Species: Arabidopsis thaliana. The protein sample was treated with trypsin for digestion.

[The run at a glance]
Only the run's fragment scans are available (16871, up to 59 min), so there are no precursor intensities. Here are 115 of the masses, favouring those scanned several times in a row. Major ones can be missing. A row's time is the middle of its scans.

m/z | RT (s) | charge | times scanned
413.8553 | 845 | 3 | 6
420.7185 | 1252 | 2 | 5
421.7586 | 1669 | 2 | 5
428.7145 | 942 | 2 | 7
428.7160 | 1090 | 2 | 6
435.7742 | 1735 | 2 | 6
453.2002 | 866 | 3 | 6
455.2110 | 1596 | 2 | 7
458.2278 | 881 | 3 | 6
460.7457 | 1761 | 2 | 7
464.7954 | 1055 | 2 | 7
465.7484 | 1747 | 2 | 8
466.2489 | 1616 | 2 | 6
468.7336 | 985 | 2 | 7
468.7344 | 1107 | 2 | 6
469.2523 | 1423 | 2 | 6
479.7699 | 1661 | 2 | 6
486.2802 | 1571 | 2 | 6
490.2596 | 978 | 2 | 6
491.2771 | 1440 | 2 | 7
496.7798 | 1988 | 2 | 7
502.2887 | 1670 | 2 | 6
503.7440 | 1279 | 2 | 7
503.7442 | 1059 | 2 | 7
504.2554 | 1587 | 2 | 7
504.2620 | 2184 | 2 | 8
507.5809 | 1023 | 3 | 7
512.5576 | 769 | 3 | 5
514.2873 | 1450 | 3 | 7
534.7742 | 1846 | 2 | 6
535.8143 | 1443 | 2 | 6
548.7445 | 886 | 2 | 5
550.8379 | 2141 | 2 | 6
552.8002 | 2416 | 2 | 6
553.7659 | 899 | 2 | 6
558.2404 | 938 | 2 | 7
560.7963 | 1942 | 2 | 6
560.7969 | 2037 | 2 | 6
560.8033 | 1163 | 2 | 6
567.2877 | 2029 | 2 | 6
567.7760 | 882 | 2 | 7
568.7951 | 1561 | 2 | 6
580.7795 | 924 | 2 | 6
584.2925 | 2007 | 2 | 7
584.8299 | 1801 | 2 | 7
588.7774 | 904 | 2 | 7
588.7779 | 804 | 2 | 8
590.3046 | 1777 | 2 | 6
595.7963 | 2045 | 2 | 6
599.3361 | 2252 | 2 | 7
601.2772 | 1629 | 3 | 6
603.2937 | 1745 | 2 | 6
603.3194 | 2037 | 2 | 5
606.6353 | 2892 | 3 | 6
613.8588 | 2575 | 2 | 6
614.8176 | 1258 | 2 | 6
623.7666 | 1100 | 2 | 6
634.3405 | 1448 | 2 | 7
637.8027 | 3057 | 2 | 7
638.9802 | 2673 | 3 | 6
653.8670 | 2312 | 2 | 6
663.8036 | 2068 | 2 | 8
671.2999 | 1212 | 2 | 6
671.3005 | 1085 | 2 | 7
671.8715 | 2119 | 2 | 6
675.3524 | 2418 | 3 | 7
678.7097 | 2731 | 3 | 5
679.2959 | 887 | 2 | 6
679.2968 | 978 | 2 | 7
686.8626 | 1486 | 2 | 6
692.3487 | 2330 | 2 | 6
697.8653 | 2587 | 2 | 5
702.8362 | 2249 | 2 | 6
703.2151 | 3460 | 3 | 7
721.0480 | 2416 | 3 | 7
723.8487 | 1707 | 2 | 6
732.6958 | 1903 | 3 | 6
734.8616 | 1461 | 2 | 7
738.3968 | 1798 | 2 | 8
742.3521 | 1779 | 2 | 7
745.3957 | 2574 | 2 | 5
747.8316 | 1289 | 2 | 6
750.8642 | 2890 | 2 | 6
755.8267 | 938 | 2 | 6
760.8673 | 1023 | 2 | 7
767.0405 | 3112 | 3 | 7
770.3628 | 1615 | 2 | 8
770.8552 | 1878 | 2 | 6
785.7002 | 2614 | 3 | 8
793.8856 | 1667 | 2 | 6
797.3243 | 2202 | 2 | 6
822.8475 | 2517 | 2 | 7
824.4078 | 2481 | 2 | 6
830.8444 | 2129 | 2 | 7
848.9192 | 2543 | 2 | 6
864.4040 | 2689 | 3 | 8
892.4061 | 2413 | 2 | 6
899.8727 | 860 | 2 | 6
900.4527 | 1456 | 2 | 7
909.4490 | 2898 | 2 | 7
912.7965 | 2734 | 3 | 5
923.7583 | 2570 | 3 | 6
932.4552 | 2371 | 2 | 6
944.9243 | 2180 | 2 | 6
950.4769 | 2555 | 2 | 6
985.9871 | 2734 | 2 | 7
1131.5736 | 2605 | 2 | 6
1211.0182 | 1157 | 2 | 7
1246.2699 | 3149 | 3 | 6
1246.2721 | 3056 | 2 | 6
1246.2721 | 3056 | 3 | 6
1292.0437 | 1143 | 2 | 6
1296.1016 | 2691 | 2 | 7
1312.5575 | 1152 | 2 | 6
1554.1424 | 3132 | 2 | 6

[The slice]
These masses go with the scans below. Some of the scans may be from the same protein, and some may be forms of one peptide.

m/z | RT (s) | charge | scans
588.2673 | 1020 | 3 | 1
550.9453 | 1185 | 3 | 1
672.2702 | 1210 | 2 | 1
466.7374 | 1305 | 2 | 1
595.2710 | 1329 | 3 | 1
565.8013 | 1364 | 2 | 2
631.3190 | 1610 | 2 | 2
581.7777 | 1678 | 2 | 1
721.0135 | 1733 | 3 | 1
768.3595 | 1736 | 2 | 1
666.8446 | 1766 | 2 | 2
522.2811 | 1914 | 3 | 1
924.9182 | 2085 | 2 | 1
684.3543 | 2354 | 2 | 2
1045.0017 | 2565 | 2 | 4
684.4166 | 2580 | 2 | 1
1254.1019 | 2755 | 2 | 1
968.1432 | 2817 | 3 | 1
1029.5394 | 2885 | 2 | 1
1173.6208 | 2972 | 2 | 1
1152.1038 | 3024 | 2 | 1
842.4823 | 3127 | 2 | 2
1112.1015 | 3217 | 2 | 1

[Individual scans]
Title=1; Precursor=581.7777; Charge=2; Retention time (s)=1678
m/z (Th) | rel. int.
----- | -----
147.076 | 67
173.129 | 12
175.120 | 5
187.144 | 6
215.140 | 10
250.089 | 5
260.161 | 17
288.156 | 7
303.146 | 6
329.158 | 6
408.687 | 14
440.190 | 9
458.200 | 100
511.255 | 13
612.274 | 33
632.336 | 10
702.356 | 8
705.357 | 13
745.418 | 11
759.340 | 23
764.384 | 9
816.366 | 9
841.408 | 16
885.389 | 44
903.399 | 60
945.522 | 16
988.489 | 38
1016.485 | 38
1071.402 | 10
Possible peptides: not identified

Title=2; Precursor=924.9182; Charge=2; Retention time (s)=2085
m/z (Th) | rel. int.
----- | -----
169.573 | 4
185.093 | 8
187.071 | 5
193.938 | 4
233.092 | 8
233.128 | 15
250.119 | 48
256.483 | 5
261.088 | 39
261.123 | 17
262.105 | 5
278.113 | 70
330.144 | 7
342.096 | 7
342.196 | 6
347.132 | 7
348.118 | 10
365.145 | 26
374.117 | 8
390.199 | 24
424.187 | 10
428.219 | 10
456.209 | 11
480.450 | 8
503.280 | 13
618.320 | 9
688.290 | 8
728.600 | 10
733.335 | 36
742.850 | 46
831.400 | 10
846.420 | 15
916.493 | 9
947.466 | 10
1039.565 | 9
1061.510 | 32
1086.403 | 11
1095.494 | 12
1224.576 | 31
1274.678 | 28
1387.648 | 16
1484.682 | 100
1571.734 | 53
Possible peptides:
* NYSPYYNTIDDLKDQ 99%
Protein: Keratin, type I cytoskeletal 9 (KRT9, P35527, Homo sapiens) (or a close relative), a common contaminant
What each peak is:
262.105,y_2
390.199,y_3
503.280,y_4
733.335,y_6
846.420,y_7
947.466,y_8
1061.510,y_9
1224.576,y_10
1387.648,y_11
1484.682,y_12
742.850,y_12++
1571.734,y_13
278.113,b_2
365.145,b_3
261.088,b_2-NH3
347.132,b_3-H2O
348.118,b_3-NH3
250.119,a_2
185.093,internal SP
233.128,internal PY-CO
261.123,internal PY
424.187,internal PYY

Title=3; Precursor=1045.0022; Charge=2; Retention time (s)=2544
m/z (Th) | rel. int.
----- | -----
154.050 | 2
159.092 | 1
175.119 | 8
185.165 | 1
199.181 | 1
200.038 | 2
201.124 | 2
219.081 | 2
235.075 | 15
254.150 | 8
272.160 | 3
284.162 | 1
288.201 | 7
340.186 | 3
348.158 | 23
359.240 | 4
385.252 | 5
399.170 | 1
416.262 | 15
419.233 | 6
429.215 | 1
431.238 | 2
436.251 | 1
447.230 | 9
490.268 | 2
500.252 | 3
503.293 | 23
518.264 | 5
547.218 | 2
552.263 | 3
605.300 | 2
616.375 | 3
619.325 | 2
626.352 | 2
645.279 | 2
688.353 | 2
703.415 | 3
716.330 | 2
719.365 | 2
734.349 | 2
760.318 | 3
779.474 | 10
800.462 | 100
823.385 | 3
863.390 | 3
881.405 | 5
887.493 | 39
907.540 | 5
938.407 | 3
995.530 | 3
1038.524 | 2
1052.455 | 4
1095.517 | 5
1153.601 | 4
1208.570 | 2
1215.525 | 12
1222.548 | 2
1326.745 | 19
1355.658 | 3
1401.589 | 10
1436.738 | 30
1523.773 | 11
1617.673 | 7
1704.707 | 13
Possible peptides:
* STMSSASPWDMGAPSPIPIR with an M+1 precursor 90%
Protein: Pre-mRNA-splicing factor ATP-dependent RNA helicase DEAH7 (CUV, F4K2E9)
What each peak is:
175.119,y_1
288.201,y_2
385.252,y_3
779.474,y_7
907.540,y_9
1153.601,y_11
1436.738,y_13
1523.773,y_14
547.218,b_6-H2O
159.092,W immonium

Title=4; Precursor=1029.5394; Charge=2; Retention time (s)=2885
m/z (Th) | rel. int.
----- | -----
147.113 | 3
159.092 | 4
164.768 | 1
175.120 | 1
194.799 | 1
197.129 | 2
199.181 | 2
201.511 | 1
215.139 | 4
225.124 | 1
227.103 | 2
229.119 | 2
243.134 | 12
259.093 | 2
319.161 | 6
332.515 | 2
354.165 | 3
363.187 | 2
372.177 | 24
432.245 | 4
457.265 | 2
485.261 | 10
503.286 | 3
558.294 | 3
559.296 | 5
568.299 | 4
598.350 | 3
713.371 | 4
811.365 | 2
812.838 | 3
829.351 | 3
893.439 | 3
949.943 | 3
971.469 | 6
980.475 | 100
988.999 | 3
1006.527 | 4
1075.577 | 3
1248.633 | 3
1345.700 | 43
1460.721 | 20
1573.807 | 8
Possible peptides:
* IEELLDPELLDQFAIGDK 99%
Protein: RNA cytidine acetyltransferase 1 (At1g10490, Q9XIK4)
What each peak is:
147.113,y_1
319.161,y_3
432.245,y_4
503.286,y_5
893.439,y_8
1006.527,y_9
1345.700,y_12
1460.721,y_13
1573.807,y_14
243.134,b_2
372.177,b_3
485.261,b_4
598.350,b_5
713.371,b_6
225.124,b_2-H2O
354.165,b_3-H2O
215.139,a_2
457.265,a_4
227.103,internal PE
229.119,internal LD
259.093,internal EE
568.299,internal PELLD

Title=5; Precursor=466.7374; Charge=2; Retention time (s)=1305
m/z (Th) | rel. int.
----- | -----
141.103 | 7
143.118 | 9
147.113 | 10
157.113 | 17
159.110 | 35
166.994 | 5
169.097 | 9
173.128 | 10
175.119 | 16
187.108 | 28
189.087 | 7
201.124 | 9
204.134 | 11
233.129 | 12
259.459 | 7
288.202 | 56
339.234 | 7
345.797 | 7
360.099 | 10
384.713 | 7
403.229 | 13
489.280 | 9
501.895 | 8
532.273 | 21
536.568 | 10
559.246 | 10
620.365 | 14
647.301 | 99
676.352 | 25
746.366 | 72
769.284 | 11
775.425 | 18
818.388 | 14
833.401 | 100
Possible peptides:
* VSVDEDLR 99%
Protein: RNA cytidine acetyltransferase 1 (At1g10490, Q9XIK4)
What each peak is:
175.119,y_1
288.202,y_2
403.229,y_3
532.273,y_4
647.301,y_5
746.366,y_6
833.401,y_7
187.108,b_2
169.097,b_2-H2O

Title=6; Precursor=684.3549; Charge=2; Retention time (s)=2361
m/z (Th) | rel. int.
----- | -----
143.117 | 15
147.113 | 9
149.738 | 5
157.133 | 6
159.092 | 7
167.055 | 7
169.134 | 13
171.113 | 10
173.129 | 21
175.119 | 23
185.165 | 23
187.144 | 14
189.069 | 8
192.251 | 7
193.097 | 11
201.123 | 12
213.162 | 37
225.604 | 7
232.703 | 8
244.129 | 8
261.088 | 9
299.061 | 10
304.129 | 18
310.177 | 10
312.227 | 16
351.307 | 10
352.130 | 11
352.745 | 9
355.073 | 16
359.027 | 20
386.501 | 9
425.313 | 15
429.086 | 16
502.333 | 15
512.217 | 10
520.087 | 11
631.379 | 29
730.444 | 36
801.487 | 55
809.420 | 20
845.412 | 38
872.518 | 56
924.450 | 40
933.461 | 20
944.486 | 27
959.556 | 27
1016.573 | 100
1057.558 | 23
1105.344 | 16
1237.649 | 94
Possible peptides:
* MGYGSAAVELLTR 99%
Protein: RNA cytidine acetyltransferase 1 (At1g10490, Q9XIK4) (or a close relative)
What each peak is:
175.119,y_1
502.333,y_4
631.379,y_5
730.444,y_6
801.487,y_7
872.518,y_8
959.556,y_9
1016.573,y_10
189.069,b_2
352.130,b_3

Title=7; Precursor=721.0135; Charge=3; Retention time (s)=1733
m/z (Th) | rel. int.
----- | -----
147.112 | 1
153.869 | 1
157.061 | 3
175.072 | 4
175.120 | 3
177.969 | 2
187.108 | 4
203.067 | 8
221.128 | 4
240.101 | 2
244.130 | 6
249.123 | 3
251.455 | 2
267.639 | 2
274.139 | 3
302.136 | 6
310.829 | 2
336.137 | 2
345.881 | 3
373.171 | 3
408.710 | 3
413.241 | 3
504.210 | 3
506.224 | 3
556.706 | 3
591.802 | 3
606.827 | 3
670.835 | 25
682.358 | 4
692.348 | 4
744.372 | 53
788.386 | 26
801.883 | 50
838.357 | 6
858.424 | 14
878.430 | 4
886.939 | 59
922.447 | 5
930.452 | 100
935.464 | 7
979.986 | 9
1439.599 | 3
Possible peptides:
* SDVSGLDFGTENTRPVHSSR 99%
Protein: Pre-mRNA-splicing factor ATP-dependent RNA helicase DEAH7 (CUV, F4K2E9)
What each peak is:
175.120,y_1
682.358,y_6
591.802,y_10++
670.835,y_12++
744.372,y_13++
801.883,y_14++
858.424,y_15++
886.939,y_16++
930.452,y_17++
979.986,y_18++
203.067,b_2
302.136,b_3
878.430,y_16-NH3++
175.072,a_2
274.139,a_3
187.108,internal VS
244.130,internal VSG
373.171,internal SGLD

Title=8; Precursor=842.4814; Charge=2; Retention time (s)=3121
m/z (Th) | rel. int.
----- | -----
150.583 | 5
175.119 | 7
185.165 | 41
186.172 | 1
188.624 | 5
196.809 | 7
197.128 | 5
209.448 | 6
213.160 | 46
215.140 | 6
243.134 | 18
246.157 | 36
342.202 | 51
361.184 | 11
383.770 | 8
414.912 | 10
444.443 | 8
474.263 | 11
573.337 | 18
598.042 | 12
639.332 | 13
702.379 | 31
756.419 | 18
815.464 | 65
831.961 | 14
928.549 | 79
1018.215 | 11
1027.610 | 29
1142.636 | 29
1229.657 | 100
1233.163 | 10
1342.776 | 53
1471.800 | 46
Possible peptides:
* VIELSDVILEVLDAR 99%
Protein: Guanine nucleotide-binding protein-like NSN1 (NSN1, Q9M8Z5)
What each peak is:
175.119,y_1
246.157,y_2
361.184,y_3
474.263,y_4
573.337,y_5
702.379,y_6
815.464,y_7
928.549,y_8
1027.610,y_9
1142.636,y_10
1471.800,y_13
213.160,b_2
342.202,b_3
756.419,b_7
639.332,b_6-H2O
185.165,a_2
215.140,internal IE-CO
243.134,internal IE

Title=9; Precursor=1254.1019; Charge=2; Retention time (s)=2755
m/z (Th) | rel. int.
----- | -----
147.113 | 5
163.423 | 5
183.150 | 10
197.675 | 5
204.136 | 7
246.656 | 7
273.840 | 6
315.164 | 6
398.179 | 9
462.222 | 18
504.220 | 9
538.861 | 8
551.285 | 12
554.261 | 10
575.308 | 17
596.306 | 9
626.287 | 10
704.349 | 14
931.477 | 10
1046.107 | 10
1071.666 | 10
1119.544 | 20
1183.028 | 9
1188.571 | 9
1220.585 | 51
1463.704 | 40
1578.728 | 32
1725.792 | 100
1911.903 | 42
Possible peptides:
* DVNGPISVFDGSVTGMNLELEEGK 99%
Protein: Aha1 domain-containing protein (MEC18.18, Q9LHL7)
What each peak is:
147.113,y_1
204.136,y_2
462.222,y_4
575.308,y_5
704.349,y_6
931.477,y_8
1119.544,y_10
1220.585,y_11
1463.704,y_14
1578.728,y_15
1725.792,y_16
1911.903,y_18
596.306,b_6
1188.571,b_12
315.164,y_3-H2O

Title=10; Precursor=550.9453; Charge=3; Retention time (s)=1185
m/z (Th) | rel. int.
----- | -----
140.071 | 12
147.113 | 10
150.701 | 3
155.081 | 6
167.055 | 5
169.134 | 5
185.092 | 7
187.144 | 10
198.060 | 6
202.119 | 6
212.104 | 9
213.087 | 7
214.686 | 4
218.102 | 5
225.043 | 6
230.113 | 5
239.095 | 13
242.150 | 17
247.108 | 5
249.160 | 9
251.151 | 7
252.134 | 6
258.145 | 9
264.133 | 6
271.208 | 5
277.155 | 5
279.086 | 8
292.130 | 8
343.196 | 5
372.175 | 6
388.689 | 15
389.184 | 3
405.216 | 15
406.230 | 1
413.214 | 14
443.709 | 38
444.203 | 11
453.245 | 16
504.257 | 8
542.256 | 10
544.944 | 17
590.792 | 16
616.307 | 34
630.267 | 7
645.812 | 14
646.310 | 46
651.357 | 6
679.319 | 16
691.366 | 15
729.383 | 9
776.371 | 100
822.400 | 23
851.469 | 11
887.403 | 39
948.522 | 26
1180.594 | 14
Possible peptides:
* QTIQYIQPHEHEK 99%
Protein: RNA cytidine acetyltransferase 1 (At1g10490, Q9XIK4) (or a close relative)
What each peak is:
147.113,y_1
413.214,y_3
542.256,y_4
679.319,y_5
776.371,y_6
388.689,y_6++
590.792,y_9++
230.113,b_2
343.196,b_3
258.145,y_2-H2O
887.403,y_7-NH3
443.709,y_7-H2O++
444.203,y_7-NH3++
645.812,y_10-H2O++
646.310,y_10-NH3++
212.104,b_2-H2O
213.087,b_2-NH3
453.245,b_4-H2O
616.307,b_5-H2O
729.383,b_6-H2O
202.119,a_2
544.944,parent-H2O+++
242.150,internal IQ
249.160,internal YI-CO
264.133,internal QY-CO
277.155,internal YI
292.130,internal QY
405.216,internal IQY
630.267,internal PHEHE

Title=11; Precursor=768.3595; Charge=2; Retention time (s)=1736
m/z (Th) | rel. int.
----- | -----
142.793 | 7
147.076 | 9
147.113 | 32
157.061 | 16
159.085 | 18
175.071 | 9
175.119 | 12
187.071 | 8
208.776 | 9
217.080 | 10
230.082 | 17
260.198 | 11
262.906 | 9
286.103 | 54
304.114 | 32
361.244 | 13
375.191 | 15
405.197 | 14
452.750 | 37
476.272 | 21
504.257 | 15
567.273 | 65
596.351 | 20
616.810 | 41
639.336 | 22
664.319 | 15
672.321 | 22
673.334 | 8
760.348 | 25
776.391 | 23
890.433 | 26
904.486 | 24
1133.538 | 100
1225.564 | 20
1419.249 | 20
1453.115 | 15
Possible peptides:
* SSEVGWNHYDTIK 99%
Protein: Large ribosomal subunit protein uL13y (RPL13AB, Q9LRX8) (or a close relative)
What each peak is:
147.113,y_1
260.198,y_2
361.244,y_3
476.272,y_4
639.336,y_5
776.391,y_6
890.433,y_7
1133.538,y_9
567.273,y_9++
616.810,y_10++
175.071,b_2
304.114,b_3
672.321,y_11-H2O++
157.061,b_2-H2O
286.103,b_3-H2O
147.076,a_2
217.080,internal SE

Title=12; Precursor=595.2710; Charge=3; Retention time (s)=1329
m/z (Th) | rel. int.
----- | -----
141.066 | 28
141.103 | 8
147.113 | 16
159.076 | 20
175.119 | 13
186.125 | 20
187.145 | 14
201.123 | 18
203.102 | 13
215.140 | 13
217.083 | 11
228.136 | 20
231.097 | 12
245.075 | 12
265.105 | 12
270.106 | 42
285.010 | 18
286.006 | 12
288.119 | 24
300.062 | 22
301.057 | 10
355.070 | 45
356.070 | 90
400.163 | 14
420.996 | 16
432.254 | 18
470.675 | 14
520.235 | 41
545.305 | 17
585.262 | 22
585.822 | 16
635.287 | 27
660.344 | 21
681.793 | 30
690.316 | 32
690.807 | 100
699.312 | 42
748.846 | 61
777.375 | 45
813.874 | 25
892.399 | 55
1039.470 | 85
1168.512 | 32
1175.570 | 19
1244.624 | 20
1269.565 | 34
Possible peptides:
* GTEVQTEFDSEEERK 99%
Protein: Pre-mRNA-splicing factor ATP-dependent RNA helicase DEAH7 (CUV, F4K2E9)
What each peak is:
147.113,y_1
432.254,y_3
777.375,y_6
1039.470,y_8
520.235,y_8++
1168.512,y_9
1269.565,y_10
635.287,y_10++
699.312,y_11++
748.846,y_12++
159.076,b_2
288.119,b_3
892.399,b_8
690.807,y_11-NH3++
141.066,b_2-H2O
270.106,b_3-H2O
203.102,internal TE-CO
217.083,internal SE
228.136,internal VQ
231.097,internal TE

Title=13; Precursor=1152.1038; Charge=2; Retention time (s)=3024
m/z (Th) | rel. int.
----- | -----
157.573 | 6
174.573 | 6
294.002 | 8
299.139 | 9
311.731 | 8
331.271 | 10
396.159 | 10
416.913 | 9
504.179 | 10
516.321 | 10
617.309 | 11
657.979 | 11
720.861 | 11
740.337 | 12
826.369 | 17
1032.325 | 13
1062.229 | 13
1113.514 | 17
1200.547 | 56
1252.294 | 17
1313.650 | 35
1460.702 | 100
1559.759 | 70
Possible peptides:
* SLLGPYLVFLSSTVSGYEGTGR 90%
Protein: RNA cytidine acetyltransferase 1 (At1g10490, Q9XIK4) (or a close relative)
What each peak is:
826.369,y_8
1113.514,y_11
1200.547,y_12
1460.702,y_14
1559.759,y_15

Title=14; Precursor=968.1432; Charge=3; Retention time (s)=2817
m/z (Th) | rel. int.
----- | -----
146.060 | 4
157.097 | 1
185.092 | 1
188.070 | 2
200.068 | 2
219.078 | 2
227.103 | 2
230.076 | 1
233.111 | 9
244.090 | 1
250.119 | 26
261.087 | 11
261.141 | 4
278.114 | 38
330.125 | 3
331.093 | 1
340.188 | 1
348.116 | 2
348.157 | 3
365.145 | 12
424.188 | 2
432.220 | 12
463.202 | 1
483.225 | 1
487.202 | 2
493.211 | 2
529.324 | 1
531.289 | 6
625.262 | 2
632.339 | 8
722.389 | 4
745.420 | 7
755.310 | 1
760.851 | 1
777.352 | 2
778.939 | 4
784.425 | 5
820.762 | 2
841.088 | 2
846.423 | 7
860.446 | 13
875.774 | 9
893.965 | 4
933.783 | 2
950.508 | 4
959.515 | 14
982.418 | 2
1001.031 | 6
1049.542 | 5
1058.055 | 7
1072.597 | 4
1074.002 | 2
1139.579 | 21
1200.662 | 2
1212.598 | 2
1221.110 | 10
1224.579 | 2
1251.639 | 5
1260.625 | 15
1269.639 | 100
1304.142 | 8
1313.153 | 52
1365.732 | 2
Relative to scan 2, the neutral mass is about 1053.59 Da heavier. The peaks in common include scan 2's b_2 and b_3. Moved by the same mass, divided by the ion's charge: scan 2's y_12++ to 1269.639 (y_22++ here).
Possible peptides:
* NYSPYYNTIDDLKDQIVDLTVGNNK 99%
Protein: Keratin, type I cytoskeletal 9 (KRT9, P35527, Homo sapiens) (or a close relative), a common contaminant
What each peak is:
432.220,y_4
531.289,y_5
632.339,y_6
745.420,y_7
860.446,y_8
959.515,y_9
1072.597,y_10
1200.662,y_11
722.389,y_13++
778.939,y_14++
893.965,y_16++
950.508,y_17++
1001.031,y_18++
1058.055,y_19++
1139.579,y_20++
1221.110,y_21++
1269.639,y_22++
1313.153,y_23++
875.774,y_23+++
278.114,b_2
365.145,b_3
625.262,b_5
1049.542,y_19-NH3++
1212.598,y_21-NH3++
1260.625,y_22-H2O++
1304.142,y_23-H2O++
261.087,b_2-NH3
348.116,b_3-NH3
250.119,a_2
157.097,internal VG
185.092,internal SP
244.090,internal DQ
348.157,internal YSP
424.188,internal PYY

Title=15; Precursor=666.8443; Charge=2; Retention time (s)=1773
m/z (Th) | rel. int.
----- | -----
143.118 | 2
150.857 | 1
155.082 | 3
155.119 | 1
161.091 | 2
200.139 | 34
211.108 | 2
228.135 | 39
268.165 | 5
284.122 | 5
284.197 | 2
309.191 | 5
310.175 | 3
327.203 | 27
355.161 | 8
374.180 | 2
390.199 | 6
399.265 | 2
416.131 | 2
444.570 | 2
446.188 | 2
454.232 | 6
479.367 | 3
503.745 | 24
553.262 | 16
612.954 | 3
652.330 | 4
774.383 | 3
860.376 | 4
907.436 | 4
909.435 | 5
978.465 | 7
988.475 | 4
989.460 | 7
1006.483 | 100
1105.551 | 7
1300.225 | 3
Possible peptides:
* NLVPGEAVYNEK 99%
Protein: rRNA 2'-O-methyltransferase fibrillarin 2 (FIB2, Q94AH9) (or a close relative)
What each peak is:
390.199,y_3
553.262,y_4
652.330,y_5
909.435,y_8
1006.483,y_9
503.745,y_9++
1105.551,y_10
228.135,b_2
327.203,b_3
988.475,y_9-H2O
989.460,y_9-NH3
211.108,b_2-NH3
309.191,b_3-H2O
310.175,b_3-NH3
200.139,a_2
155.082,internal PG
284.122,internal PGE
355.161,internal PGEA
454.232,internal PGEAV

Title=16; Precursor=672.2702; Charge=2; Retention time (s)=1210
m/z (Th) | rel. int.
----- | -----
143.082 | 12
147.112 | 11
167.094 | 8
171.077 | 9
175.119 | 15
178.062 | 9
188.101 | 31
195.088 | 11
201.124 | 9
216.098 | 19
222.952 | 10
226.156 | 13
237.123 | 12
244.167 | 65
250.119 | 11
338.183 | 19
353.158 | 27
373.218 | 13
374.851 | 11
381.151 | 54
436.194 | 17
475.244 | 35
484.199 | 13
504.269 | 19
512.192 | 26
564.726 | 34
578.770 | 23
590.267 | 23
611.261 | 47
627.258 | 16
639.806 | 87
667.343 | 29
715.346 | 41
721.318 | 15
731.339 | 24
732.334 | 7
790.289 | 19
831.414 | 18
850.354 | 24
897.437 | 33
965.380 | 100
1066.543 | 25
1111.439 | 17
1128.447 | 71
Possible peptides:
* NTYDEMDHYR 99%
Protein: Pre-mRNA-splicing factor ATP-dependent RNA helicase DEAH7 (CUV, F4K2E9)
What each peak is:
175.119,y_1
338.183,y_2
475.244,y_3
590.267,y_4
850.354,y_6
965.380,y_7
1128.447,y_8
564.726,y_8++
216.098,b_2
188.101,a_2
Probable co-eluting peptide: DAGHMVPM(+15.99)DQPK/2 at m/z 671.30, with y_1 147.112, y_2 244.167, b_4 381.151, b_5 512.192, b_6 611.261, y_6 731.339

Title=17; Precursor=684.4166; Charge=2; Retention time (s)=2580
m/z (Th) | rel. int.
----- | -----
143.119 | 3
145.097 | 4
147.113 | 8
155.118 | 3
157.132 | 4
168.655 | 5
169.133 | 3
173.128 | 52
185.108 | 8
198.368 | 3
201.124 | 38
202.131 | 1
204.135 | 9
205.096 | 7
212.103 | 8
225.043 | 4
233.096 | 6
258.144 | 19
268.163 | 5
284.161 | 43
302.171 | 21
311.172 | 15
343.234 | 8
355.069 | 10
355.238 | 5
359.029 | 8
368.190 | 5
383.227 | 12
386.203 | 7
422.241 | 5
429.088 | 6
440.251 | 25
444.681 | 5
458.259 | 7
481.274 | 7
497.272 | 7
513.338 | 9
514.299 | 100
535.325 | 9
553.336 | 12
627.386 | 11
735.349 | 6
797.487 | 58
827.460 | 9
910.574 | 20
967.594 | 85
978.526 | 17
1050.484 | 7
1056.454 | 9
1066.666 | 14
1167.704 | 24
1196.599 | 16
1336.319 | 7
Possible peptides:
* SITVGIIGLPNVGK 99%
Protein: Guanine nucleotide-binding protein-like NSN1 (NSN1, Q9M8Z5)
What each peak is:
147.113,y_1
204.135,y_2
514.299,y_5
627.386,y_6
797.487,y_8
910.574,y_9
967.594,y_10
1066.666,y_11
1167.704,y_12
201.124,b_2
302.171,b_3
458.259,b_5
497.272,y_5-NH3
284.161,b_3-H2O
383.227,b_4-H2O
440.251,b_5-H2O
553.336,b_6-H2O
173.128,a_2
212.103,internal PN
258.144,internal TVG
311.172,internal PNV
368.190,internal PNVG

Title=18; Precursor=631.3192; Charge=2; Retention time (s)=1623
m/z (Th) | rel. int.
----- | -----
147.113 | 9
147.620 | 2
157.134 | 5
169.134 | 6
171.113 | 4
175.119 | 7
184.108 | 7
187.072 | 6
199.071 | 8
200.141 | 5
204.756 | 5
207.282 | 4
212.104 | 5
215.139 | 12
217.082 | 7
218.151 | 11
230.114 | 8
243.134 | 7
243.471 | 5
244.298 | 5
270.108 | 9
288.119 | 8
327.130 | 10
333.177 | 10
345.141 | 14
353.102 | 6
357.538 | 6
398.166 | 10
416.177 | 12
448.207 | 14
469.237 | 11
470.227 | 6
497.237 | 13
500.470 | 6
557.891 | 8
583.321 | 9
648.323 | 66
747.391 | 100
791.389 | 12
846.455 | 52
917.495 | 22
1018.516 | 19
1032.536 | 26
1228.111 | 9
Possible peptides:
* AGTDAVVSIDDAK 99%
Protein: AAA-type ATPase family protein (At1g24290, O48696)
What each peak is:
147.113,y_1
218.151,y_2
333.177,y_3
448.207,y_4
648.323,y_6
747.391,y_7
846.455,y_8
917.495,y_9
230.114,b_3
345.141,b_4
416.177,b_5
200.141,y_2-H2O
212.104,b_3-H2O
327.130,b_4-H2O
398.166,b_5-H2O
497.237,b_6-H2O
171.113,internal AV
187.072,internal DA
199.071,internal TD-H2O
217.082,internal TD
270.108,internal TDA-H2O
288.119,internal TDA

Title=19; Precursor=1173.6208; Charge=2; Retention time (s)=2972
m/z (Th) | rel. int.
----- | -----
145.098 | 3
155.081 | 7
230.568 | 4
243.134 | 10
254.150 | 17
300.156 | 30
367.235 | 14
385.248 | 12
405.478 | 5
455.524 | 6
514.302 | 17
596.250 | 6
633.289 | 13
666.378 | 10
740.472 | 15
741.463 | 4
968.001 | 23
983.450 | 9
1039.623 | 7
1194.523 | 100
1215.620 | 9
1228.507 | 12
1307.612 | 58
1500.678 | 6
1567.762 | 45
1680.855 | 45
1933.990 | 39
Possible peptides:
* LEGLPGVLFILPDSYVDQENK 90%
Protein: Multiple organellar RNA editing factor 5, chloroplastic/mitochondrial (MORF5, Q9C7Y2)
What each peak is:
633.289,y_5
1194.523,y_10
1307.612,y_11
1567.762,y_13
1680.855,y_14
1933.990,y_17
243.134,b_2
300.156,b_3
666.378,b_7
1039.623,b_10
155.081,internal PG
254.150,internal PGV
367.235,internal LPGV
514.302,internal PGVLF

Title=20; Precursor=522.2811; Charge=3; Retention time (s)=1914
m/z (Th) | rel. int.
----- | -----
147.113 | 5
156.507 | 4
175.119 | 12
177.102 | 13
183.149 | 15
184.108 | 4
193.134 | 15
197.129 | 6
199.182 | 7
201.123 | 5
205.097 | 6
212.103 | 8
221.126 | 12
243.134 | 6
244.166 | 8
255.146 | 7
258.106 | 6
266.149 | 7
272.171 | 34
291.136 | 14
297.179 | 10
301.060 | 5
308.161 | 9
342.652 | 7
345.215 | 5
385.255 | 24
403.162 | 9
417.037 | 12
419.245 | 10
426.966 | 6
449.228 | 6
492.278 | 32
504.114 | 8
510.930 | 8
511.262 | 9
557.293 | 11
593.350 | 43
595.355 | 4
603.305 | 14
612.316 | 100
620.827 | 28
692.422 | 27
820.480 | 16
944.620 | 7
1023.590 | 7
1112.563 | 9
Possible peptides:
* NPIQEYQVAHIPR 99%
Protein: Thiosulfate/3-mercaptopyruvate sulfurtransferase 1, mitochondrial (STR1, O64530)
What each peak is:
175.119,y_1
272.171,y_2
385.255,y_3
193.134,y_3++
593.350,y_5
297.179,y_5++
692.422,y_6
820.480,y_7
492.278,y_8++
620.827,y_10++
212.103,b_2
255.146,y_2-NH3
612.316,y_10-NH3++
308.161,b_3-NH3
184.108,a_2

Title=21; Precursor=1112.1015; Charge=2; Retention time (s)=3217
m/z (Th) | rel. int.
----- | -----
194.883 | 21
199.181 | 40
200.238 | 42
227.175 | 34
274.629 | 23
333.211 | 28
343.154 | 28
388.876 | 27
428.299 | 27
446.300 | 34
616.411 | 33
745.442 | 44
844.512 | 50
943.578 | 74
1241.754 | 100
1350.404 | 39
Possible peptides:
* LISGDSDFFANLVVEAVLSVK 90%
Protein: T-complex protein 1 subunit alpha (CCT1, P28769)
What each peak is:
333.211,y_3
446.300,y_4
616.411,y_6
745.442,y_7
844.512,y_8
943.578,y_9
1241.754,y_12
227.175,b_2
199.181,a_2

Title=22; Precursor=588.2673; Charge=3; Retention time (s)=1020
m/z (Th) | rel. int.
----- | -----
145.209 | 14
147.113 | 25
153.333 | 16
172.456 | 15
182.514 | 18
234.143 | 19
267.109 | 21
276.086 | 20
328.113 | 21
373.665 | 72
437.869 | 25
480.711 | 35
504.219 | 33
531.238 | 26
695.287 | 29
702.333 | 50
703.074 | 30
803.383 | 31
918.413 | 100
Possible peptides:
* VDHEAHGVDTPDDVEK 90%
Protein: 3-deoxy-manno-octulosonate cytidylyltransferase, mitochondrial (KDSB, Q9C920)
What each peak is:
147.113,y_1
702.333,y_6
803.383,y_7
918.413,y_8
373.665,b_7++
480.711,b_9++
531.238,b_10++
267.109,internal HE
328.113,internal PDD

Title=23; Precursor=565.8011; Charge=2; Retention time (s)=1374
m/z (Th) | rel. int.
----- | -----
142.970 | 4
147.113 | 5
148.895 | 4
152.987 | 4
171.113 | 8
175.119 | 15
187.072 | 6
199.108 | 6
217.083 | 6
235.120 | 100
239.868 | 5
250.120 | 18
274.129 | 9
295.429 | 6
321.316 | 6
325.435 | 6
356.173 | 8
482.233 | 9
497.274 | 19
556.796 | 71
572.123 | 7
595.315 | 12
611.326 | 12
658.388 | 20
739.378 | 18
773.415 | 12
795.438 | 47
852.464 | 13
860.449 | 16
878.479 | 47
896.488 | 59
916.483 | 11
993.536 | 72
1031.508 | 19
Possible peptides:
* HPTSIISGYR 99%
Protein: T-complex protein 1 subunit alpha (CCT1, P28769)
What each peak is:
175.119,y_1
482.233,y_4
595.315,y_5
795.438,y_7
896.488,y_8
993.536,y_9
497.274,y_9++
235.120,b_2
878.479,y_8-H2O
556.796,parent-H2O++
171.113,internal PT-CO
199.108,internal PT

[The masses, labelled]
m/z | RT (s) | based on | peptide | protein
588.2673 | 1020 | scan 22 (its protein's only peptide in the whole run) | VDHEAHGVDTPDDVEK | KDSB (rests on one peptide)
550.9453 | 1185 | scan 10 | QTIQYIQPHEHEK | At1g10490 (or a close relative)
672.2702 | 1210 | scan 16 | NTYDEMDHYR | CUV
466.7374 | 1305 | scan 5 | VSVDEDLR | At1g10490
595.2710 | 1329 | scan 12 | GTEVQTEFDSEEERK | CUV
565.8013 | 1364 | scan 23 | HPTSIISGYR | CCT1
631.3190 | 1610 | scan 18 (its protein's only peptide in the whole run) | AGTDAVVSIDDAK | AAA-type ATPase family protein (O48696) (rests on one peptide)
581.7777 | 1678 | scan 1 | unlabelled | -
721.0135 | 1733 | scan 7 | SDVSGLDFGTENTRPVHSSR | CUV
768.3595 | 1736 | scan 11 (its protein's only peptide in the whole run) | SSEVGWNHYDTIK | RPL13AB (or a close relative) (rests on one peptide)
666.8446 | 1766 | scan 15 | NLVPGEAVYNEK | FIB2 (or a close relative)
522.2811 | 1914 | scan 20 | NPIQEYQVAHIPR | STR1
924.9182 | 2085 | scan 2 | NYSPYYNTIDDLKDQ | KRT9 of Homo sapiens (or a close relative), a contaminant
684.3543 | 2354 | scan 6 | MGYGSAAVELLTR | At1g10490 (or a close relative)
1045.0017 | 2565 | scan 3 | STMSSASPWDMGAPSPIPIR with an M+1 precursor | CUV
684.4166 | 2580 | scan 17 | SITVGIIGLPNVGK | NSN1
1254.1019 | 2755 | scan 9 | DVNGPISVFDGSVTGMNLELEEGK | MEC18.18
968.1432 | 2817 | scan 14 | NYSPYYNTIDDLKDQIVDLTVGNNK | KRT9 of Homo sapiens (or a close relative), a contaminant
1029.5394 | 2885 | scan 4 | IEELLDPELLDQFAIGDK | At1g10490
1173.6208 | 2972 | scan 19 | LEGLPGVLFILPDSYVDQENK | MORF5
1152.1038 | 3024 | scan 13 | SLLGPYLVFLSSTVSGYEGTGR | At1g10490 (or a close relative)
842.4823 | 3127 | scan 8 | VIELSDVILEVLDAR | NSN1
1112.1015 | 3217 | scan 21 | LISGDSDFFANLVVEAVLSVK | CCT1

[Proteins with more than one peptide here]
- Scans 2 and 14: 2 peptides of Keratin, type I cytoskeletal 9 (KRT9, P35527, Homo sapiens), a common contaminant. These scans cover residues 200-224 of its 623 residues.
- Scans 3, 7, 12 and 16: 4 peptides of Pre-mRNA-splicing factor ATP-dependent RNA helicase DEAH7 (CUV, F4K2E9). These scans cover residues 78-97, 163-172, 254-273 and 413-427 of its 1255 residues.
- Scans 4, 5, 6, 10 and 13: 5 peptides of RNA cytidine acetyltransferase 1 (At1g10490, Q9XIK4). These scans cover residues 365-377, 399-420, 628-640, 935-942 and 956-973 of its 1028 residues. 3 of the peptides could also come from a close relative.
- Scans 8 and 17: 2 peptides of Guanine nucleotide-binding protein-like NSN1 (NSN1, Q9M8Z5). These scans cover residues 133-147 and 253-266 of its 582 residues.
- Scans 21 and 23: 2 peptides of T-complex protein 1 subunit alpha (CCT1, P28769). These scans cover residues 116-125 and 163-183 of its 545 residues.